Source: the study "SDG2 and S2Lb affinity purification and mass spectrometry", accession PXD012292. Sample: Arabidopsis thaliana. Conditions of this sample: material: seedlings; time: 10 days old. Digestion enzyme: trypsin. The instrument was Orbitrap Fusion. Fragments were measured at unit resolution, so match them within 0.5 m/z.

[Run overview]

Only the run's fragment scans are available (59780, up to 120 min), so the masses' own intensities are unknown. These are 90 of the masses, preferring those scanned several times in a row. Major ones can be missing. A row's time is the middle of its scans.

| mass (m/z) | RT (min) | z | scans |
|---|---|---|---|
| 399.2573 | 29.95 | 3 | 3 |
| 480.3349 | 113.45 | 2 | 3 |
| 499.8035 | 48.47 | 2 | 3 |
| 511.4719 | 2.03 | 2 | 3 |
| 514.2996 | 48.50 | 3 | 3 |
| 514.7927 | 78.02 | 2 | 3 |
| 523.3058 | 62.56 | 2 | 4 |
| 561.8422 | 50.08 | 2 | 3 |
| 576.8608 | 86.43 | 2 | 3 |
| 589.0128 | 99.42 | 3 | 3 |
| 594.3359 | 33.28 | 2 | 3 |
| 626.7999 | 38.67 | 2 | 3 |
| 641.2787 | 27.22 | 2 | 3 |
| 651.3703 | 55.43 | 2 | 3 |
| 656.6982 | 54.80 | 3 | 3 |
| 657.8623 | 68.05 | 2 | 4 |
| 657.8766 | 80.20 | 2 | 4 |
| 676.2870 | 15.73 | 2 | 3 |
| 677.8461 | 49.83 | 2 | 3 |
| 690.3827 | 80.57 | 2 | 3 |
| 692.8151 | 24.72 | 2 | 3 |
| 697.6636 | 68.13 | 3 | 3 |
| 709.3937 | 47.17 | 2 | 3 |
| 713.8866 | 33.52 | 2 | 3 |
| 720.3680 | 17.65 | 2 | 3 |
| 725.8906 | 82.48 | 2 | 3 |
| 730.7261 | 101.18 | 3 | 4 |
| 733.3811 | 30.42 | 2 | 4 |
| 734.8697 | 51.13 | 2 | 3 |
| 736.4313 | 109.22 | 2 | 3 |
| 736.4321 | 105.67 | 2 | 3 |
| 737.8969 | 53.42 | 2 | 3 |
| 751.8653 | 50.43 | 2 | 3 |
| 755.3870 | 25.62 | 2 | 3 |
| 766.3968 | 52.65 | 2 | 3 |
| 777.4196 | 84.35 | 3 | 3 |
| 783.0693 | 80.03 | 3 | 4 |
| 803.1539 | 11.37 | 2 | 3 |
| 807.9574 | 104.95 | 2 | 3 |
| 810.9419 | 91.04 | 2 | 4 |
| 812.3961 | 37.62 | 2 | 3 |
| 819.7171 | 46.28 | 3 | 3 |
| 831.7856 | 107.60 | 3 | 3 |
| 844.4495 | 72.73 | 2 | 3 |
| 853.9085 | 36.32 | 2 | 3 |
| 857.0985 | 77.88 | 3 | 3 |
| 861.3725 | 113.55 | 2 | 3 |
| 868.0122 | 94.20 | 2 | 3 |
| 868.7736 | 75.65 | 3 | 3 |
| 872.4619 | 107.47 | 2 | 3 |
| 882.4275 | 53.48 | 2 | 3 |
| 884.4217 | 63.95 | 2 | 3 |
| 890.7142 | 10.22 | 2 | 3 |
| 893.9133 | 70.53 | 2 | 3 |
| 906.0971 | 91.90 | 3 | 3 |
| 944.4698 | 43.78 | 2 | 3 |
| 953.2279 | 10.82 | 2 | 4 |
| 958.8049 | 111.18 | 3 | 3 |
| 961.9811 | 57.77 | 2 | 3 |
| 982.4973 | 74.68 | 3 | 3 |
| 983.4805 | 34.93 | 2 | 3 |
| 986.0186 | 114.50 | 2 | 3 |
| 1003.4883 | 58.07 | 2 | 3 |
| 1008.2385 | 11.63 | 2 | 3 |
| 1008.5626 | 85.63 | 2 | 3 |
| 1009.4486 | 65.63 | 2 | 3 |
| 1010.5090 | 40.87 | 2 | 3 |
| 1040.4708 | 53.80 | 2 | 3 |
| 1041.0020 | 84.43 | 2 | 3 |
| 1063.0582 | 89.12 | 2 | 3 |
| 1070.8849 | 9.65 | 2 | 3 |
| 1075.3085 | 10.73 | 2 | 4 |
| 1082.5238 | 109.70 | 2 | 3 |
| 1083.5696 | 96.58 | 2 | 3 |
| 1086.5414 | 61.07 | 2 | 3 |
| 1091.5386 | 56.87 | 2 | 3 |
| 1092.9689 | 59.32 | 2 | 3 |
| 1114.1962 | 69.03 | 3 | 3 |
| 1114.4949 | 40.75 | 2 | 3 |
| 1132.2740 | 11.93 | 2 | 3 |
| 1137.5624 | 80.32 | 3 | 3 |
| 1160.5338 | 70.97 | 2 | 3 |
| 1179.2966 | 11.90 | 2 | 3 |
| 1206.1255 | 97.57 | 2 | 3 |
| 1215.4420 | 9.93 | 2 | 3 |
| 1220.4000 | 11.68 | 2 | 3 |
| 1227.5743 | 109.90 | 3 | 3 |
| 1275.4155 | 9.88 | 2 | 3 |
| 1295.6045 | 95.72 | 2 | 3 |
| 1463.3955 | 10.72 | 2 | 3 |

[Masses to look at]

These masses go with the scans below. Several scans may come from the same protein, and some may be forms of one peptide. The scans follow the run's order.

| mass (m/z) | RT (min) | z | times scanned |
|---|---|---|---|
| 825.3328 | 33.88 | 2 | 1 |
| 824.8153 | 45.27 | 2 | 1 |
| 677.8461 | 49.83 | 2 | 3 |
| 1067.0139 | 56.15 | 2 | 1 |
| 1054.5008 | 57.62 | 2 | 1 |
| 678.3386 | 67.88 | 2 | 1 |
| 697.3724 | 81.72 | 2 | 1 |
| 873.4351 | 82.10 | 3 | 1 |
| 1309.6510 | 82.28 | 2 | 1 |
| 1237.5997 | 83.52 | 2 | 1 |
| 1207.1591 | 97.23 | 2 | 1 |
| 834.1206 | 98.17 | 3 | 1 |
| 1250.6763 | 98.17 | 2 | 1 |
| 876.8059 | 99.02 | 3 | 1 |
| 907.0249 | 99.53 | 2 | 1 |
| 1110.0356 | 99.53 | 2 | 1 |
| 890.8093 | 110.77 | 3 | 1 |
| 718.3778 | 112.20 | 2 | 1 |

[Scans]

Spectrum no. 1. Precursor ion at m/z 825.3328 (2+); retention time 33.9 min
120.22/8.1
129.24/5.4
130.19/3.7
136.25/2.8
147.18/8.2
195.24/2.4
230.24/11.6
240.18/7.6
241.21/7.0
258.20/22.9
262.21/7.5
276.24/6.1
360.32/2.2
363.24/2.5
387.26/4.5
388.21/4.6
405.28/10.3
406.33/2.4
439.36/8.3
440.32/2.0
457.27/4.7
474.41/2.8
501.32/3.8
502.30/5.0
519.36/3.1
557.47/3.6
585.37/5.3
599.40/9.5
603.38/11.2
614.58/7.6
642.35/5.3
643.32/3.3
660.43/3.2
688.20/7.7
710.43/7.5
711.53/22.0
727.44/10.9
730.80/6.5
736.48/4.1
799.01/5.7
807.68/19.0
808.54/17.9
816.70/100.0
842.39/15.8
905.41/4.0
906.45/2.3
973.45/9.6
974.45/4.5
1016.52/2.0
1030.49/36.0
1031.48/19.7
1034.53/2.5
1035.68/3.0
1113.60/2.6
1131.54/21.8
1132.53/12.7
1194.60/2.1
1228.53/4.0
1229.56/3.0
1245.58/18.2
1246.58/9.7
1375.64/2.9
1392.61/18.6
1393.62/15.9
Best match: QEFNTGMDQC[Carbamidomethyl]YEK (0.99)
Protein: Inactive GDSL esterase/lipase-like protein 23 (GLL23, Q8W4H8)
Peaks accounted for: 120.22 [F immonium] | 129.24 [y_1-H2O] | 136.25 [Y immonium] | 147.18 [y_1] | 230.24 [a_2] | 240.18 [b_2-H2O] | 258.20 [b_2] | 276.24 [y_2] | 387.26 [b_3-H2O] | 388.21 [b_3-NH3] | 405.28 [b_3] | 406.33 [b_3 M+1] | 439.36 [y_3] | 440.32 [y_3 M+1] | 501.32 [b_4-H2O] | 502.30 [b_4-NH3] | 519.36 [b_4] | 599.40 [y_4] | 603.38 [b_5-NH3] | 660.43 [b_6-NH3] | 710.43 [y_5-NH3] | 727.44 [y_5] | 816.70 [prec-H2O++] | 842.39 [y_6] | 905.41 [b_8-H2O] | 973.45 [y_7] | 974.45 [y_7 M+1] | 1030.49 [y_8] | 1031.48 [y_8 M+1] | 1034.53 [b_9-NH3] | 1113.60 [y_9-H2O] | 1131.54 [y_9] | 1132.53 [y_9 M+1] | 1194.60 [b_10-NH3] | 1228.53 [y_10-NH3] | 1229.56 [y_10-NH3 M+1] | 1245.58 [y_10] | 1246.58 [y_10 M+1] | 1375.64 [y_11-NH3] | 1392.61 [y_11] | 1393.62 [y_11 M+1]

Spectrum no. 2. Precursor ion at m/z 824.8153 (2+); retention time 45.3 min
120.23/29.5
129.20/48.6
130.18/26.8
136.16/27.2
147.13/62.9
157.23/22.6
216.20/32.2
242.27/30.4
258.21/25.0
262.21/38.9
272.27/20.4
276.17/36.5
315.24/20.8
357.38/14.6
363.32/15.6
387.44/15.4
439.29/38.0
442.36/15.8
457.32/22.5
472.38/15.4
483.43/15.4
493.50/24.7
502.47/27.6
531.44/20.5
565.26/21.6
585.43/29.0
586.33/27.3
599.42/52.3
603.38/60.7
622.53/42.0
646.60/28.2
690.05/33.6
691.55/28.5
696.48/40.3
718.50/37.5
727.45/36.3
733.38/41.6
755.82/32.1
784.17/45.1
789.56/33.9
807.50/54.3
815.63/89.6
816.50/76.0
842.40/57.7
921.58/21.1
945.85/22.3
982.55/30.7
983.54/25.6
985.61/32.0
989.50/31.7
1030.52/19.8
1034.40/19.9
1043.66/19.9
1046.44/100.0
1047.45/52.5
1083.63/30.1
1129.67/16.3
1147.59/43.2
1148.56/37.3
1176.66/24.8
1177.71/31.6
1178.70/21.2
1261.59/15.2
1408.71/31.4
Compared with scan 1, this peptide measures about 1.04 Da lighter. Recurring here: scan 1's y_1, y_2, y_3, y_4, y_5 and y_6.
Best match: [Gln->pyro-Glu]-QEFNTGM[Oxidation]DQC[Carbamidomethyl]YEK (0.99)
Protein: Inactive GDSL esterase/lipase-like protein 23 (GLL23, Q8W4H8)
Peaks accounted for: 120.23 [F immonium] | 129.20 [y_1-H2O] | 136.16 [Y immonium] | 147.13 [y_1] | 258.21 [y_2-H2O] | 276.17 [y_2] | 439.29 [y_3] | 502.47 [b_4] | 585.43 [b_5-H2O] | 599.42 [y_4] | 603.38 [b_5] | 727.45 [y_5] | 807.50 [b_7] | 815.63 [prec-H2O++] | 842.40 [y_6] | 989.50 [y_7] | 1046.44 [y_8] | 1047.45 [y_8 M+1] | 1129.67 [y_9-H2O] | 1147.59 [y_9] | 1148.56 [y_9 M+1] | 1261.59 [y_10] | 1408.71 [y_11]

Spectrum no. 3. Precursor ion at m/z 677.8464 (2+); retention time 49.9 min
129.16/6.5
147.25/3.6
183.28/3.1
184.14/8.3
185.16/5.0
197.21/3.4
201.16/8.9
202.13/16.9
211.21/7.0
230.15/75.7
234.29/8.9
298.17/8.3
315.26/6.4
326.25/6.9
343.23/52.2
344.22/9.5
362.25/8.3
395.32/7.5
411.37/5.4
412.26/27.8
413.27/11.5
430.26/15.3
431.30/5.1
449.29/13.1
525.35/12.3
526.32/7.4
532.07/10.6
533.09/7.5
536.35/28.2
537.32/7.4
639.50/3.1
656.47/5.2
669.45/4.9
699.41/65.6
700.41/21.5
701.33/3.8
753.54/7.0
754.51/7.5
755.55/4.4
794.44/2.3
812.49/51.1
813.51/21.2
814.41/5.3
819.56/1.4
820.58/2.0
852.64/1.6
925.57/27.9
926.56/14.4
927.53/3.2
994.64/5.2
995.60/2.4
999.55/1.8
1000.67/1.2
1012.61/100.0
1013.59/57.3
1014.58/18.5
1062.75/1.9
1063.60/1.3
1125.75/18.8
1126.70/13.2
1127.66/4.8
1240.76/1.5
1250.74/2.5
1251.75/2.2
Best match: NDISLLYSSGASK (0.99)
Protein: Inactive GDSL esterase/lipase-like protein 23 (GLL23, Q8W4H8)
Peaks accounted for: 129.16 [y_1-H2O] | 147.25 [y_1] | 202.13 [a_2] | 230.15 [b_2] | 234.29 [y_2] | 315.26 [a_3] | 326.25 [b_3-NH3] | 343.23 [b_3] | 362.25 [y_4] | 412.26 [b_4-H2O] | 430.26 [b_4] | 449.29 [y_5] | 525.35 [b_5-H2O] | 536.35 [y_6] | 537.32 [y_6 M+1] | 639.50 [b_6-NH3] | 656.47 [b_6] | 699.41 [y_7] | 700.41 [y_7 M+1] | 794.44 [y_8-H2O] | 812.49 [y_8] | 813.51 [y_8 M+1] | 819.56 [b_7] | 925.57 [y_9] | 926.56 [y_9 M+1] | 994.64 [y_10-H2O] | 1012.61 [y_10] | 1013.59 [y_10 M+1] | 1125.75 [y_11] | 1126.70 [y_11 M+1] | 1240.76 [y_12]

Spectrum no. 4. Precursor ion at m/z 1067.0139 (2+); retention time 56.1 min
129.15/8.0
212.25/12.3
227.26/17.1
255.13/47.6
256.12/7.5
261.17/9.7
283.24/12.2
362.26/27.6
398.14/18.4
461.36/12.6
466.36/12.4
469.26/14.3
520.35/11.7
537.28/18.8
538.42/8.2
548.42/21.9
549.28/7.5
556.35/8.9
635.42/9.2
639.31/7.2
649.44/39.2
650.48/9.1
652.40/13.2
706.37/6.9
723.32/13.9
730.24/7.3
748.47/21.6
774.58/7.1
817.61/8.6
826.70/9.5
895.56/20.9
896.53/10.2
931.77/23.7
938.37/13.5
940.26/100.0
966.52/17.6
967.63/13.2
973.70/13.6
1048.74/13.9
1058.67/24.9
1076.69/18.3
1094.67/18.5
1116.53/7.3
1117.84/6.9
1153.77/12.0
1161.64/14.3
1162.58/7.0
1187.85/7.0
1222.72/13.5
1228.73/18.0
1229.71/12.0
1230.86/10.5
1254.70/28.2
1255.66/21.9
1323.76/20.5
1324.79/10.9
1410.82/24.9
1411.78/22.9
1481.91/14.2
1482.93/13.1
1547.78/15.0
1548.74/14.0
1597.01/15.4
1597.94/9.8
Best match: [Delta:H(2)C(2)]-NNPNADASTQQAFVTSVTNK (0.85); else anything else (0.15)
Protein: Inactive GDSL esterase/lipase-like protein 23 (GLL23, Q8W4H8)
Peaks accounted for: 129.15 [y_1-H2O] | 227.26 [a_2] | 255.13 [b_2] | 261.17 [y_2] | 362.26 [y_3] | 461.36 [y_4] | 466.36 [b_4] | 520.35 [b_5-NH3] | 537.28 [b_5] | 538.42 [b_5 M+1] | 548.42 [y_5] | 549.28 [y_5 M+1] | 635.42 [b_6-NH3] | 649.44 [y_6] | 650.48 [y_6 M+1] | 652.40 [b_6] | 706.37 [b_7-NH3] | 723.32 [b_7] | 748.47 [y_7] | 895.56 [y_8] | 896.53 [y_8 M+1] | 940.26 [y_18++] | 966.52 [y_9] | 967.63 [y_9 M+1] | 1076.69 [y_10-H2O] | 1094.67 [y_10] | 1222.72 [y_11] | 1323.76 [y_12] | 1324.79 [y_12 M+1] | 1410.82 [y_13] | 1411.78 [y_13 M+1] | 1481.91 [y_14] | 1482.93 [y_14 M+1]

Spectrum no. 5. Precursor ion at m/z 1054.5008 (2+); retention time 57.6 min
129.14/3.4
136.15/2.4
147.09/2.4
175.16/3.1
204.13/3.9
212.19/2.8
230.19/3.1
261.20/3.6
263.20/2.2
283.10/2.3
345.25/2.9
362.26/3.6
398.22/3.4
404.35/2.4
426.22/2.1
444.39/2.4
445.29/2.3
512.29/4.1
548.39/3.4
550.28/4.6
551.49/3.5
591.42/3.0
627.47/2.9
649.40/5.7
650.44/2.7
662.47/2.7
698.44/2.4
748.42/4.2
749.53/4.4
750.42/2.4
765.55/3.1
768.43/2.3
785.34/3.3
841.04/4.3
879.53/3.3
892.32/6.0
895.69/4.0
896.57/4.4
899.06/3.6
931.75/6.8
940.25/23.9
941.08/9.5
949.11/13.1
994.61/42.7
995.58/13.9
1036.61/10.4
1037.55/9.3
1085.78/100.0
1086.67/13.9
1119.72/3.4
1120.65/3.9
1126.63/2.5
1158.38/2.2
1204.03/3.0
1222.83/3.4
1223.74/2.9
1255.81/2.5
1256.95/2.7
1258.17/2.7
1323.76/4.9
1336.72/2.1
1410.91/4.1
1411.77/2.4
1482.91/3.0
Best match: N[Deamidated]NPNADASTQQAFVTSVTNK (0.45); else NN[Deamidated]PNADASTQQAFVTSVTNK (0.40); else NNPN[Deamidated]ADASTQQAFVTSVTNK (0.15)
Localization is not certain.
Protein: Inactive GDSL esterase/lipase-like protein 23 (GLL23, Q8W4H8)
Peaks accounted for (top candidate): 129.14 [y_1-H2O] | 147.09 [y_1] | 212.19 [b_2-H2O] | 230.19 [b_2] | 261.20 [y_2] | 345.25 [y_3-NH3] | 362.26 [y_3] | 444.39 [y_4-NH3] | 512.29 [b_5] | 548.39 [y_5] | 649.40 [y_6] | 650.44 [y_6 M+1] | 662.47 [y_12++] | 698.44 [b_7] | 748.42 [y_7] | 768.43 [b_8-NH3] | 785.34 [b_8] | 895.69 [y_8] | 940.25 [y_18++] | 1222.83 [y_11] | 1223.74 [y_11 M+1] | 1323.76 [y_12] | 1410.91 [y_13] | 1411.77 [y_13 M+1]

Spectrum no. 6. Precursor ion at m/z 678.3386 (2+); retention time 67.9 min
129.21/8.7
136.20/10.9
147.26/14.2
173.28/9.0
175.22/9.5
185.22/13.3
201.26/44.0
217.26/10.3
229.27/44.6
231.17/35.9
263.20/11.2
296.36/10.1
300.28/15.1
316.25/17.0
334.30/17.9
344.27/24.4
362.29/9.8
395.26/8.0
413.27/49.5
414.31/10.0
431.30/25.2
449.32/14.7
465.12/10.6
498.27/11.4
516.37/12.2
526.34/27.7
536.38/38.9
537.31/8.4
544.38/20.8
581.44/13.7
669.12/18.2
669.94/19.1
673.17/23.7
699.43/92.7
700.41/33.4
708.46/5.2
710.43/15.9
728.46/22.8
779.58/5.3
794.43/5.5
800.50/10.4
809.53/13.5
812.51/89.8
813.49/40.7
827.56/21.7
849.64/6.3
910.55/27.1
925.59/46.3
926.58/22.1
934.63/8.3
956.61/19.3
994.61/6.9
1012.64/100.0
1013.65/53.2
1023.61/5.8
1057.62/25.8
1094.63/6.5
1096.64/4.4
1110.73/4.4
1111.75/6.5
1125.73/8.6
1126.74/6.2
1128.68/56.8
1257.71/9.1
Compared with scan 3, this peptide measures about 0.98 Da heavier. Recurring here: that scan's y_4, y_5, y_6, y_7, y_8, y_9, y_10 and y_11.
Best match: N[Deamidated]DISLLYSSGASK (0.98)
Protein: Inactive GDSL esterase/lipase-like protein 23 (GLL23, Q8W4H8)
Peaks accounted for: 129.21 [y_1-H2O] | 136.20 [Y immonium] | 147.26 [y_1] | 217.26 [y_2-NH3] | 231.17 [b_2] | 316.25 [a_3] | 344.27 [b_3] | 362.29 [y_4] | 413.27 [b_4-H2O] | 431.30 [b_4] | 449.32 [y_5] | 516.37 [a_5] | 526.34 [b_5-H2O] | 536.38 [y_6] | 537.31 [y_6 M+1] | 544.38 [b_5] | 699.43 [y_7] | 700.41 [y_7 M+1] | 794.43 [y_8-H2O] | 812.51 [y_8] | 813.49 [y_8 M+1] | 925.59 [y_9] | 926.58 [y_9 M+1] | 1012.64 [y_10] | 1013.65 [y_10 M+1] | 1023.61 [a_10] | 1094.63 [a_11] | 1125.73 [y_11] | 1126.74 [y_11 M+1]

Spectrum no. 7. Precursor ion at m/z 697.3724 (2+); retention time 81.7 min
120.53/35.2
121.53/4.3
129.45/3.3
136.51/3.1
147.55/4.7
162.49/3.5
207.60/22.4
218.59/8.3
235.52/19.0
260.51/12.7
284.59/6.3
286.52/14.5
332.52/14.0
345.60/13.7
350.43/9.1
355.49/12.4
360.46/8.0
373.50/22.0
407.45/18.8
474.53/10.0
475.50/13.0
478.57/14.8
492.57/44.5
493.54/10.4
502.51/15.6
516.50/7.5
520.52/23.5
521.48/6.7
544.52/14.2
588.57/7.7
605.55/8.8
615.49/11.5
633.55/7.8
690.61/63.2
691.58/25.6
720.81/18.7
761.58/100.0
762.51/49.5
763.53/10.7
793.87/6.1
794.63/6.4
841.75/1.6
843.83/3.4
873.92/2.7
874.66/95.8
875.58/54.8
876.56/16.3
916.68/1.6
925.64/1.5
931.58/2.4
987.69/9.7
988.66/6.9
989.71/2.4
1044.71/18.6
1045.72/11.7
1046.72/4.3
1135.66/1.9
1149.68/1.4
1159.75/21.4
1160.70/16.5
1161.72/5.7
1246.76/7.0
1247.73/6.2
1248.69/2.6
Best match: FSDGLIAPDFLAK (0.99)
Protein: Inactive GDSL esterase/lipase-like protein 23 (GLL23, Q8W4H8)
Peaks accounted for: 129.45 [y_1-H2O] | 147.55 [y_1] | 218.59 [y_2] | 235.52 [b_2] | 332.52 [b_3-H2O] | 350.43 [b_3] | 407.45 [b_4] | 478.57 [y_4] | 492.57 [a_5] | 502.51 [b_5-H2O] | 520.52 [b_5] | 521.48 [b_5 M+1] | 605.55 [a_6] | 615.49 [b_6-H2O] | 633.55 [b_6] | 690.61 [y_6] | 691.58 [y_6 M+1] | 761.58 [y_7] | 762.51 [y_7 M+1] | 874.66 [y_8] | 875.58 [y_8 M+1] | 916.68 [b_9] | 987.69 [y_9] | 988.66 [y_9 M+1] | 1044.71 [y_10] | 1159.75 [y_11] | 1160.70 [y_11 M+1] | 1246.76 [y_12]

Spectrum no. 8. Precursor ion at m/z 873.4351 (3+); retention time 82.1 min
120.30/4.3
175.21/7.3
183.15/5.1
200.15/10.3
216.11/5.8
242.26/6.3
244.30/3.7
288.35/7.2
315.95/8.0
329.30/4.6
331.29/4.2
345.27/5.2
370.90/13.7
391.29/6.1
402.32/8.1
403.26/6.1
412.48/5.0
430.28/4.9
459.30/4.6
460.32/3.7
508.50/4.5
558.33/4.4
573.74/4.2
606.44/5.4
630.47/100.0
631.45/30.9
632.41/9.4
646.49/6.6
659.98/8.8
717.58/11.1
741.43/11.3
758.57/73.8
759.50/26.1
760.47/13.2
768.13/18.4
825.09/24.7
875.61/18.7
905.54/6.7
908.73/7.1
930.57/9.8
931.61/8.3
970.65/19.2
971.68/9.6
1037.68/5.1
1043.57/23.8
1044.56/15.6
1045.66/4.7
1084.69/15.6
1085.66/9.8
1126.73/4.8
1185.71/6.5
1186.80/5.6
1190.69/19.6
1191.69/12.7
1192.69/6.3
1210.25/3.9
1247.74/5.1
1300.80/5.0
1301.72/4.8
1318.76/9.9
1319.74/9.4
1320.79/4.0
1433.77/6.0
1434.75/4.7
Best match: AQEM[Oxidation]FGHLLFGADTNVIQPMNIR (0.99)
Protein: Inactive GDSL esterase/lipase-like protein 23 (GLL23, Q8W4H8)
Peaks accounted for: 120.30 [F immonium] | 175.21 [y_1] | 183.15 [b_2-NH3] | 200.15 [b_2] | 288.35 [y_2] | 315.95 [y_5++] | 329.30 [b_3] | 402.32 [y_3] | 459.30 [b_4-NH3] | 606.44 [b_5-NH3] | 630.47 [y_5] | 631.45 [y_5 M+1] | 659.98 [b_12++] | 717.58 [b_13++] | 741.43 [y_6-NH3] | 758.57 [y_6] | 759.50 [y_6 M+1] | 768.13 [b_14++] | 825.09 [b_15++] | 930.57 [b_8] | 970.65 [y_8] | 971.68 [y_8 M+1] | 1043.57 [b_9] | 1044.56 [b_9 M+1] | 1084.69 [y_9] | 1085.66 [y_9 M+1] | 1185.71 [y_10] | 1186.80 [y_10 M+1] | 1190.69 [b_10] | 1191.69 [b_10 M+1] | 1210.25 [y_21++] | 1247.74 [b_11] | 1300.80 [y_11] | 1318.76 [b_12] | 1319.74 [b_12 M+1] | 1433.77 [b_13] | 1434.75 [b_13 M+1]

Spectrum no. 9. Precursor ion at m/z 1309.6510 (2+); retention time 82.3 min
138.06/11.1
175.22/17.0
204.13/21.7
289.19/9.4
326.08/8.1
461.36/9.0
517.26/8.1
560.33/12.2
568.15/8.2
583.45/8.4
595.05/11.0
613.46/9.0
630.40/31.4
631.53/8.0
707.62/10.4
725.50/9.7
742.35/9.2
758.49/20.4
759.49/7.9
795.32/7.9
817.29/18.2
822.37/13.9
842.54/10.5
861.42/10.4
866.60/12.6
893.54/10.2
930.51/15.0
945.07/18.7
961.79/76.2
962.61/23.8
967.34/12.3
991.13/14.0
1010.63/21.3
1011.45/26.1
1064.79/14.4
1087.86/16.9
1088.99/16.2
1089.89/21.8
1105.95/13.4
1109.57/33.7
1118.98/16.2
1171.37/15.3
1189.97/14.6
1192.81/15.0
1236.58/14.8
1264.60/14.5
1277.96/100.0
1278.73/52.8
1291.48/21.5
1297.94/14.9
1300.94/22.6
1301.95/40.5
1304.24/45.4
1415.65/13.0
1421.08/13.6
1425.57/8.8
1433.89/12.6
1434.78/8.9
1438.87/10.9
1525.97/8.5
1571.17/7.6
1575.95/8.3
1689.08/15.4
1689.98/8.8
The same neutral mass as scan 8, at another charge and at about the same time. Shared peaks include scan 8's b_8, y_1, y_5 and y_6.
Best match: AQEM[Oxidation]FGHLLFGADTNVIQPMNIR (0.90)
Protein: Inactive GDSL esterase/lipase-like protein 23 (GLL23, Q8W4H8)
Peaks accounted for: 175.22 [y_1] | 613.46 [y_5-NH3] | 630.40 [y_5] | 631.53 [y_5 M+1] | 758.49 [y_6] | 759.49 [y_6 M+1] | 817.29 [b_7] | 930.51 [b_8] | 1300.94 [prec-H2O++] | 1415.65 [b_13-H2O] | 1575.95 [y_14] | 1689.08 [y_15] | 1689.98 [y_15 M+1]

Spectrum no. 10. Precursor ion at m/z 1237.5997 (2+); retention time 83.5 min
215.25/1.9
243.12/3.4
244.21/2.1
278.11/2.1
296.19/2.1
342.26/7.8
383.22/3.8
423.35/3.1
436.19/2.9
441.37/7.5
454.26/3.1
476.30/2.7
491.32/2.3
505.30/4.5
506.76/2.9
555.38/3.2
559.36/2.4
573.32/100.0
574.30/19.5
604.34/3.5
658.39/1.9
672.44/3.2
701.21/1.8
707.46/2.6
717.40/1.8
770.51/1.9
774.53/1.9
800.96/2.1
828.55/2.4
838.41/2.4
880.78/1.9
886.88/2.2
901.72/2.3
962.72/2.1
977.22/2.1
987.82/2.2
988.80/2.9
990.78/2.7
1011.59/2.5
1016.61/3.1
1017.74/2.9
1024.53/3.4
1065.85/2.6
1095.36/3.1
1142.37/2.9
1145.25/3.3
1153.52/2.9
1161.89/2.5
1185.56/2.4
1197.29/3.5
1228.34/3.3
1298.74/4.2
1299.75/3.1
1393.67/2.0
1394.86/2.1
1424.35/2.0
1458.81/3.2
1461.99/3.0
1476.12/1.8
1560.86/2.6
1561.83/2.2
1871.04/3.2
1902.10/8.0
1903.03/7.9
Best match: ELVVYPADEPMRESWVPPTSAT (0.99)
Protein: Inactive GDSL esterase/lipase-like protein 23 (GLL23, Q8W4H8)
Peaks accounted for: 215.25 [a_2] | 243.12 [b_2] | 278.11 [y_3] | 342.26 [b_3] | 423.35 [b_4-H2O] | 441.37 [b_4] | 476.30 [y_5] | 555.38 [y_6-H2O] | 573.32 [y_6] | 574.30 [y_6 M+1] | 604.34 [b_5] | 672.44 [y_7] | 1016.61 [b_9] | 1458.81 [y_13] | 1871.04 [y_17] | 1902.10 [b_16] | 1903.03 [b_16 M+1]

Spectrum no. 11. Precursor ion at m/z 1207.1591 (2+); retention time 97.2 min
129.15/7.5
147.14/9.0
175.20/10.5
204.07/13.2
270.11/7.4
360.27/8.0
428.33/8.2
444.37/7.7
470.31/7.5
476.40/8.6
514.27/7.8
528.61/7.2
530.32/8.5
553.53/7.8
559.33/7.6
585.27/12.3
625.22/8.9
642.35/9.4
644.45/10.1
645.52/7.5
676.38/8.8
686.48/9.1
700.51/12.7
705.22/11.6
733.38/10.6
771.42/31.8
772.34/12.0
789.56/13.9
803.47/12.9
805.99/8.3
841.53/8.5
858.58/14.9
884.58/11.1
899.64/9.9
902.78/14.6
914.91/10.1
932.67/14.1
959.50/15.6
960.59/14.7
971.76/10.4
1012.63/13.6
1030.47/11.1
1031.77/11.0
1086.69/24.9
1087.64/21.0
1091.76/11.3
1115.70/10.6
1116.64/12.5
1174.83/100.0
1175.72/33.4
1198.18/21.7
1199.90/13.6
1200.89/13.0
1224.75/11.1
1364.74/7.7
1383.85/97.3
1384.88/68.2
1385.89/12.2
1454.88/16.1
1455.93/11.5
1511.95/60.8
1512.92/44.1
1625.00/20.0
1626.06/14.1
Best match: FAVADATLLGAPVESLTLNQQVR (0.99)
Protein: Inactive GDSL esterase/lipase-like protein 23 (GLL23, Q8W4H8)
Peaks accounted for: 175.20 [y_1] | 476.40 [a_5] | 530.32 [y_4] | 644.45 [y_5] | 676.38 [b_7] | 771.42 [b_8-H2O] | 772.34 [b_8-H2O M+1] | 789.56 [b_8] | 841.53 [y_7-NH3] | 858.58 [y_7] | 884.58 [b_9-H2O] | 959.50 [b_10] | 971.76 [y_8] | 1012.63 [b_11-H2O] | 1198.18 [prec-H2O++] | 1383.85 [y_12] | 1384.88 [y_12 M+1] | 1454.88 [y_13] | 1455.93 [y_13 M+1] | 1511.95 [y_14] | 1512.92 [y_14 M+1] | 1625.00 [y_15] | 1626.06 [y_15 M+1]

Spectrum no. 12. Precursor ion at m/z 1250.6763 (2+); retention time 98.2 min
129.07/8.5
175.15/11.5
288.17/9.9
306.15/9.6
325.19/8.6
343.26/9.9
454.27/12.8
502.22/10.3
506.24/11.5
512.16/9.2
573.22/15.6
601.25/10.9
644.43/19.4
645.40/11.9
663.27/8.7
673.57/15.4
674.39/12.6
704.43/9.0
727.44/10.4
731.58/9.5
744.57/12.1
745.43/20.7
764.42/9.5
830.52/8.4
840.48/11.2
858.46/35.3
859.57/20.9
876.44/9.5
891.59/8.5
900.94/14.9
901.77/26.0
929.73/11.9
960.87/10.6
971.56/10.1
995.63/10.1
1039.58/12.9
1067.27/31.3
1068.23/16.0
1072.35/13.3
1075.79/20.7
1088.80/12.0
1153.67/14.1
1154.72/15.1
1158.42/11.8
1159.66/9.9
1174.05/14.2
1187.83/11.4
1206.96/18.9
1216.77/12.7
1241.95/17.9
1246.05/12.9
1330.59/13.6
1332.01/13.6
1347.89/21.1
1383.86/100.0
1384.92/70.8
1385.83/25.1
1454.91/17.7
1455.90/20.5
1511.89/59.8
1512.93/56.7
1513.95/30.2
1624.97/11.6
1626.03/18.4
Relative to scan 11, this peptide measures about 87.03 Da heavier. Shared peaks include that scan's y_1, y_5, y_12, y_13, y_14 and y_15. Shifted by that mass: that scan's b_8 to 876.44 (b_9 here).
Best match: SFAVADATLLGAPVESLTLNQQVR (0.90)
Protein: Inactive GDSL esterase/lipase-like protein 23 (GLL23, Q8W4H8)
Peaks accounted for: 175.15 [y_1] | 288.17 [b_3-H2O] | 306.15 [b_3] | 644.43 [y_5] | 745.43 [b_8-H2O] | 840.48 [y_7-H2O] | 858.46 [y_7 or b_9-H2O] | 876.44 [b_9] | 971.56 [b_10-H2O or y_8] | 1187.83 [y_10] | 1241.95 [prec-H2O++] | 1383.86 [y_12] | 1384.92 [y_12 M+1] | 1454.91 [y_13] | 1511.89 [y_14] | 1512.93 [y_14 M+1] | 1624.97 [y_15]

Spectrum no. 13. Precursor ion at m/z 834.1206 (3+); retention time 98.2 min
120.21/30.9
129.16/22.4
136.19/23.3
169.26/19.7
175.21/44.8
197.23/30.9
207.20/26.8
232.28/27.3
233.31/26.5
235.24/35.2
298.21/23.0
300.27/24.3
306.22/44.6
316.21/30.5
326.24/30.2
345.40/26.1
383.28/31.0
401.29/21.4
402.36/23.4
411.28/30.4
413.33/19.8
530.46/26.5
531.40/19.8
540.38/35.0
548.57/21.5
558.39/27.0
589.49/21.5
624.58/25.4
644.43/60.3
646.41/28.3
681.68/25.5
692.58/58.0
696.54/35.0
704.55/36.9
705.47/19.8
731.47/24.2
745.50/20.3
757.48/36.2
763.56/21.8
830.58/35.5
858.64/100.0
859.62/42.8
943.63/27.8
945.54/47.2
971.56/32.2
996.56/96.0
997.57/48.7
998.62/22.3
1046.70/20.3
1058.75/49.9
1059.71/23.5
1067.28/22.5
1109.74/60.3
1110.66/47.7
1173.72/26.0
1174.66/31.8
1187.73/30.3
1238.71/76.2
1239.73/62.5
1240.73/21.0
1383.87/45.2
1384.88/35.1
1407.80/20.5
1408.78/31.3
The same neutral mass as scan 12, at another charge and at about the same time. Shared peaks include scan 12's b_3, y_1, y_5, y_10 and y_12.
Best match: SFAVADATLLGAPVESLTLNQQVR (0.99)
Protein: Inactive GDSL esterase/lipase-like protein 23 (GLL23, Q8W4H8)
Peaks accounted for: 120.21 [F immonium] | 175.21 [y_1] | 207.20 [a_2] | 235.24 [b_2] | 306.22 [b_3] | 402.36 [y_3] | 530.46 [y_4] | 644.43 [y_5] | 692.58 [y_12++] | 745.50 [b_8-H2O] | 757.48 [y_6] | 763.56 [b_8] | 858.64 [y_7] | 859.62 [y_7 M+1] | 971.56 [y_8] | 1046.70 [b_11] | 1058.75 [y_9] | 1059.71 [y_9 M+1] | 1187.73 [y_10] | 1383.87 [y_12] | 1384.88 [y_12 M+1]

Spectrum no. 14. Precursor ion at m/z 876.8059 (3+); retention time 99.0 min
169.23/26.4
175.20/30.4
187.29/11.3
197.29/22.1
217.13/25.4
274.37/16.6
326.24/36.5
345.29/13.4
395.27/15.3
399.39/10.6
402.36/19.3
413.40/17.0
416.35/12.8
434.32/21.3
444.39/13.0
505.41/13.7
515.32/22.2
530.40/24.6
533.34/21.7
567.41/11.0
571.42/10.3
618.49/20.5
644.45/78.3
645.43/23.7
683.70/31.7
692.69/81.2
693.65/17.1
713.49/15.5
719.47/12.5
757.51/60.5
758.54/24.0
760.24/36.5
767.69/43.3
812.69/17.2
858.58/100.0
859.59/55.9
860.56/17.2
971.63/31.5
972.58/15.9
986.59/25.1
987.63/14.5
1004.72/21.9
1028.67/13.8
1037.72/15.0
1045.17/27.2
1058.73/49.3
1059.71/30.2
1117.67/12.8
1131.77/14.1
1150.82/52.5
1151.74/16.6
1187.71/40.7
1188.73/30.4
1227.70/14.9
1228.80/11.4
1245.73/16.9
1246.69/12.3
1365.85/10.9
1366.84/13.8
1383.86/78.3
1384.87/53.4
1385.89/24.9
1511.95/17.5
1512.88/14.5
Compared with scan 13, the neutral mass is about 128.06 Da heavier. Recurring here: scan 13's y_5, y_6, y_7, y_8, y_9, y_10, y_12 and y_12++. Moved by the same mass: scan 13's b_3 to 434.32 (b_5 here).
Best match: GASFAVADATLLGAPVESLTLNQQVR (0.99)
Protein: Inactive GDSL esterase/lipase-like protein 23 (GLL23, Q8W4H8)
Peaks accounted for: 175.20 [y_1] | 274.37 [y_2] | 345.29 [b_4-H2O] | 402.36 [y_3] | 416.35 [b_5-H2O] | 434.32 [b_5] | 505.41 [a_6] | 515.32 [b_6-H2O] | 530.40 [y_4] | 533.34 [b_6] | 644.45 [y_5] | 645.43 [y_5 M+1] | 692.69 [y_12++] | 719.47 [b_8] | 757.51 [y_6] | 758.54 [y_6 M+1] | 858.58 [y_7] | 859.59 [y_7 M+1] | 971.63 [y_8] | 972.58 [y_8 M+1] | 986.59 [b_11-H2O] | 987.63 [b_11-H2O M+1] | 1058.73 [y_9] | 1059.71 [y_9 M+1] | 1117.67 [b_12] | 1187.71 [y_10] | 1188.73 [y_10 M+1] | 1227.70 [b_25++ or b_14-H2O] | 1245.73 [b_14] | 1246.69 [b_14 M+1] | 1365.85 [y_12-H2O] | 1366.84 [y_12-NH3] | 1383.86 [y_12] | 1384.87 [y_12 M+1] | 1511.95 [y_14] | 1512.88 [y_14 M+1]

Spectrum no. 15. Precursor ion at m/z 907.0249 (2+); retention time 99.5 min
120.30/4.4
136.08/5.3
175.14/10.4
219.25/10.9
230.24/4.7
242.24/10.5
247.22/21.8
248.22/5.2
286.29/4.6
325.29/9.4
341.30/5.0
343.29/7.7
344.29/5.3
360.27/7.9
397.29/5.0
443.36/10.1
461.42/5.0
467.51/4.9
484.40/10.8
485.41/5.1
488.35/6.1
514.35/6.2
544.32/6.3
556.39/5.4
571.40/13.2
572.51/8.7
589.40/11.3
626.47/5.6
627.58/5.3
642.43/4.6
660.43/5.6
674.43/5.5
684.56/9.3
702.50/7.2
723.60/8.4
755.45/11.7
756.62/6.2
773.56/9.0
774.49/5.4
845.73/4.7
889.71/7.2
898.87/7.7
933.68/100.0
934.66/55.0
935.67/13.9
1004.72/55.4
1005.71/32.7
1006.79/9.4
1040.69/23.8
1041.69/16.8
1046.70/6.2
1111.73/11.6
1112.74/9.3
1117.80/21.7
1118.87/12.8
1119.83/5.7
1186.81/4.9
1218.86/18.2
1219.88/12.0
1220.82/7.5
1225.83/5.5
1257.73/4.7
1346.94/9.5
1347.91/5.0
Best match: FVIQTLAP[Oxidation]LGC[Carbamidomethyl]LPIVR (0.70); else anything else (0.30)
Protein: Inactive GDSL esterase/lipase-like protein 23 (GLL23, Q8W4H8) (or a close relative), if the peptide is right
Peaks accounted for: 175.14 [y_1] | 219.25 [a_2] | 247.22 [b_2] | 343.29 [b_3-NH3] | 360.27 [b_3] | 484.40 [y_4] | 488.35 [b_4] | 556.39 [y_10++] | 571.40 [b_5-H2O] | 589.40 [b_5] | 674.43 [a_6] | 684.56 [b_6-H2O] | 702.50 [b_6] | 755.45 [b_7-H2O] | 773.56 [b_7] | 774.49 [b_7 M+1] | 1040.69 [y_9] | 1041.69 [y_9 M+1] | 1111.73 [y_10] | 1112.74 [y_10 M+1]

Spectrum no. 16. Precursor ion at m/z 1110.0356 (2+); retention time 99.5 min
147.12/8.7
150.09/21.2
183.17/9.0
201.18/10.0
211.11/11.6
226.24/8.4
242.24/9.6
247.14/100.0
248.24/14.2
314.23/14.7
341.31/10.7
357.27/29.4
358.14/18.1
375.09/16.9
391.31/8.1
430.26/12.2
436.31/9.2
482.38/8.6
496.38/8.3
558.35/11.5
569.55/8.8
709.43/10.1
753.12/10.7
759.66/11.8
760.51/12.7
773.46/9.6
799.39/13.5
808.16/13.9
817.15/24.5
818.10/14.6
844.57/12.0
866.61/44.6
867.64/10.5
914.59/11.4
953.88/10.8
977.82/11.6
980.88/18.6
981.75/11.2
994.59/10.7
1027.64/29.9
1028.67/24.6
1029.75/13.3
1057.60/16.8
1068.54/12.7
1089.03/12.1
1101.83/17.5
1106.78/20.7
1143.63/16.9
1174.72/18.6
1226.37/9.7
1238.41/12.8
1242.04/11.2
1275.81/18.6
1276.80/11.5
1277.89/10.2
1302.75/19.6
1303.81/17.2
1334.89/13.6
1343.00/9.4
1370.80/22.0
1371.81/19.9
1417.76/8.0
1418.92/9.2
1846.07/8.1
Best match: AQEMFGHLLFGADTNVIQPM (0.99)
Protein: Inactive GDSL esterase/lipase-like protein 23 (GLL23, Q8W4H8)
Peaks accounted for: 150.09 [y_1] | 183.17 [b_2-NH3] | 247.14 [y_2] | 357.27 [y_3-H2O] | 375.09 [y_3] | 709.43 [b_13++] | 773.46 [a_7] | 817.15 [b_15++] | 866.61 [b_16++] | 914.59 [b_8] | 1027.64 [b_9] | 1028.67 [b_9 M+1] | 1174.72 [b_10] | 1302.75 [b_12] | 1303.81 [b_12 M+1] | 1417.76 [b_13] | 1418.92 [y_13]

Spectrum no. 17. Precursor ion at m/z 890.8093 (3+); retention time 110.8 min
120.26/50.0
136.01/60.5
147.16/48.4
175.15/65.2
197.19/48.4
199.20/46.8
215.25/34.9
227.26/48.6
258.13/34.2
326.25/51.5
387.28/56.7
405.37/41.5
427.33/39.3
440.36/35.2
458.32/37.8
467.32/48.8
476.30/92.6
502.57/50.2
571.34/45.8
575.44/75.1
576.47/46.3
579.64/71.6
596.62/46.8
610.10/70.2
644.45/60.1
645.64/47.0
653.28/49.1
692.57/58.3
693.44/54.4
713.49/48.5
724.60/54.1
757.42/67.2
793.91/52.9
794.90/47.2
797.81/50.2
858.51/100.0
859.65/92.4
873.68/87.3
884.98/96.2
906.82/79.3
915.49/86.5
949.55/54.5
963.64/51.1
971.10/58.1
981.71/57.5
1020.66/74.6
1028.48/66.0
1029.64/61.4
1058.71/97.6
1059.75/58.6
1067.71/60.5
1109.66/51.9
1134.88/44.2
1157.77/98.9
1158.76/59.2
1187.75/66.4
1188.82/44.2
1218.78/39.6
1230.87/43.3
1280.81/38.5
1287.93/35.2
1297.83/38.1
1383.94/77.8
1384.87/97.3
Against scan 14, this peptide measures about 42.01 Da heavier. The peaks in common include scan 14's y_1, y_5, y_6, y_7, y_9, y_10 and y_12. Shifted by that mass: that scan's b_5 to 476.30, b_6 to 575.44.
Best match: [Acetyl]-GASFAVADATLLGAPVESLTLNQQVR (0.85); else anything else (0.15)
Protein: Inactive GDSL esterase/lipase-like protein 23 (GLL23, Q8W4H8)
Peaks accounted for: 120.26 [F immonium] | 175.15 [y_1] | 258.13 [b_3] | 405.37 [b_4] | 476.30 [b_5] | 575.44 [b_6] | 644.45 [y_5] | 757.42 [y_6] | 858.51 [y_7] | 884.98 [prec-H2O+++] | 1058.71 [y_9] | 1059.75 [y_9 M+1] | 1187.75 [y_10] | 1188.82 [y_10 M+1] | 1383.94 [y_12] | 1384.87 [b_15]

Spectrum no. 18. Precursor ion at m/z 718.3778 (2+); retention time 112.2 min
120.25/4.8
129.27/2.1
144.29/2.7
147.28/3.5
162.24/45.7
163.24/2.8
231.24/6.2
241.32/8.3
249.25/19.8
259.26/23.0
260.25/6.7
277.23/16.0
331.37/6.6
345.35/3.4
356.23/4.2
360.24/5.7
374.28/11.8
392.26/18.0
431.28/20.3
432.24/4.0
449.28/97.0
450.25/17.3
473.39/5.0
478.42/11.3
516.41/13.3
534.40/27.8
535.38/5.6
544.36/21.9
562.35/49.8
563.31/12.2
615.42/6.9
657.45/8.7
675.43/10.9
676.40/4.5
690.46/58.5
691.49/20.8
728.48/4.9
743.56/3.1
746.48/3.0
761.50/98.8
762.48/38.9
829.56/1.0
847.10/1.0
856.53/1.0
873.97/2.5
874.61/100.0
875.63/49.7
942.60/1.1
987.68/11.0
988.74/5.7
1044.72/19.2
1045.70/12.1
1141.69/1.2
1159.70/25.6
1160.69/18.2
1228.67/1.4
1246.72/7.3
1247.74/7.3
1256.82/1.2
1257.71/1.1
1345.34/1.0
Compared with scan 7, the neutral mass is about 42.01 Da heavier. Shared peaks include that scan's y_4, y_6, y_7, y_8, y_9, y_10, y_11 and y_12. Shifted by that mass: scan 7's b_2 to 277.23, b_3 to 392.26, b_4 to 449.28, b_5 to 562.35, b_6 to 675.43.
Best match: [Acetyl]-FSDGLIAPDFLAK (0.65); else anything else (0.35)
Protein: Inactive GDSL esterase/lipase-like protein 23 (GLL23, Q8W4H8), if the peptide is right
Peaks accounted for: 120.25 [F immonium] | 129.27 [y_1-H2O] | 147.28 [y_1] | 162.24 [a_1] | 249.25 [a_2] | 259.26 [b_2-H2O] | 277.23 [b_2] | 331.37 [y_3] | 374.28 [b_3-H2O] | 392.26 [b_3] | 431.28 [b_4-H2O] | 449.28 [b_4] | 450.25 [b_4 M+1] | 478.42 [y_4] | 534.40 [a_5] | 544.36 [b_5-H2O] | 562.35 [b_5] | 563.31 [b_5 M+1] | 657.45 [b_6-H2O] | 675.43 [b_6] | 676.40 [b_6 M+1] | 690.46 [y_6] | 691.49 [y_6 M+1] | 728.48 [b_7-H2O] | 743.56 [y_7-H2O] | 746.48 [b_7] | 761.50 [y_7] | 762.48 [y_7 M+1] | 856.53 [y_8-H2O] | 874.61 [y_8] | 875.63 [y_8 M+1] | 987.68 [y_9] | 988.74 [y_9 M+1] | 1044.72 [y_10] | 1045.70 [y_10 M+1] | 1141.69 [y_11-H2O] | 1159.70 [y_11] | 1160.69 [y_11 M+1] | 1228.67 [y_12-H2O] | 1246.72 [y_12] | 1247.74 [y_12 M+1]

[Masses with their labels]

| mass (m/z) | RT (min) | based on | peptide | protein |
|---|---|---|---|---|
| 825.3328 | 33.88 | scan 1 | QEFNTGMDQC[Carbamidomethyl]YEK | GLL23 |
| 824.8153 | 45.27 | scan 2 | [Gln->pyro-Glu]-QEFNTGM[Oxidation]DQC[Carbamidomethyl]YEK | GLL23 |
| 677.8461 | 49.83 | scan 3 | NDISLLYSSGASK | GLL23 |
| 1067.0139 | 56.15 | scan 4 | [Delta:H(2)C(2)]-NNPNADASTQQAFVTSVTNK | GLL23 |
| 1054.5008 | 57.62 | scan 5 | N[Deamidated]NPNADASTQQAFVTSVTNK (site uncertain) | GLL23 |
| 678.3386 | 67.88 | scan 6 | N[Deamidated]DISLLYSSGASK | GLL23 |
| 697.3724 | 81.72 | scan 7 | FSDGLIAPDFLAK | GLL23 |
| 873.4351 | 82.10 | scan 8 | AQEM[Oxidation]FGHLLFGADTNVIQPMNIR | GLL23 |
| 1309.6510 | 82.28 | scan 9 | AQEM[Oxidation]FGHLLFGADTNVIQPMNIR | GLL23 |
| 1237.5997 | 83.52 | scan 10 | ELVVYPADEPMRESWVPPTSAT | GLL23 |
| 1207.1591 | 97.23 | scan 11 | FAVADATLLGAPVESLTLNQQVR | GLL23 |
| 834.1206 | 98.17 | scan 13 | SFAVADATLLGAPVESLTLNQQVR | GLL23 |
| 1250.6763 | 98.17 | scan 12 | SFAVADATLLGAPVESLTLNQQVR | GLL23 |
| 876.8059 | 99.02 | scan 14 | GASFAVADATLLGAPVESLTLNQQVR | GLL23 |
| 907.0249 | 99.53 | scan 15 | FVIQTLAP[Oxidation]LGC[Carbamidomethyl]LPIVR (uncertain) | GLL23 (or a close relative), if the peptide is right |
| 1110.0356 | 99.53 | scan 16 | AQEMFGHLLFGADTNVIQPM | GLL23 |
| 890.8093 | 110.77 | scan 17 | [Acetyl]-GASFAVADATLLGAPVESLTLNQQVR | GLL23 |
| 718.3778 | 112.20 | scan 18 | [Acetyl]-FSDGLIAPDFLAK (uncertain) | GLL23, if the peptide is right |

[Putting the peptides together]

- Scans 1, 2, 3, 4, 5, 6, 7, 8, 9, 10, 11, 12, 13, 14, 16 and 17: 10 peptides of Inactive GDSL esterase/lipase-like protein 23 (GLL23, Q8W4H8). These scans cover residues 76-88, 109-134, 169-188, 191-203, 220-232 and 330-374 of its 386 residues. Scans 15 and 18 may belong here too.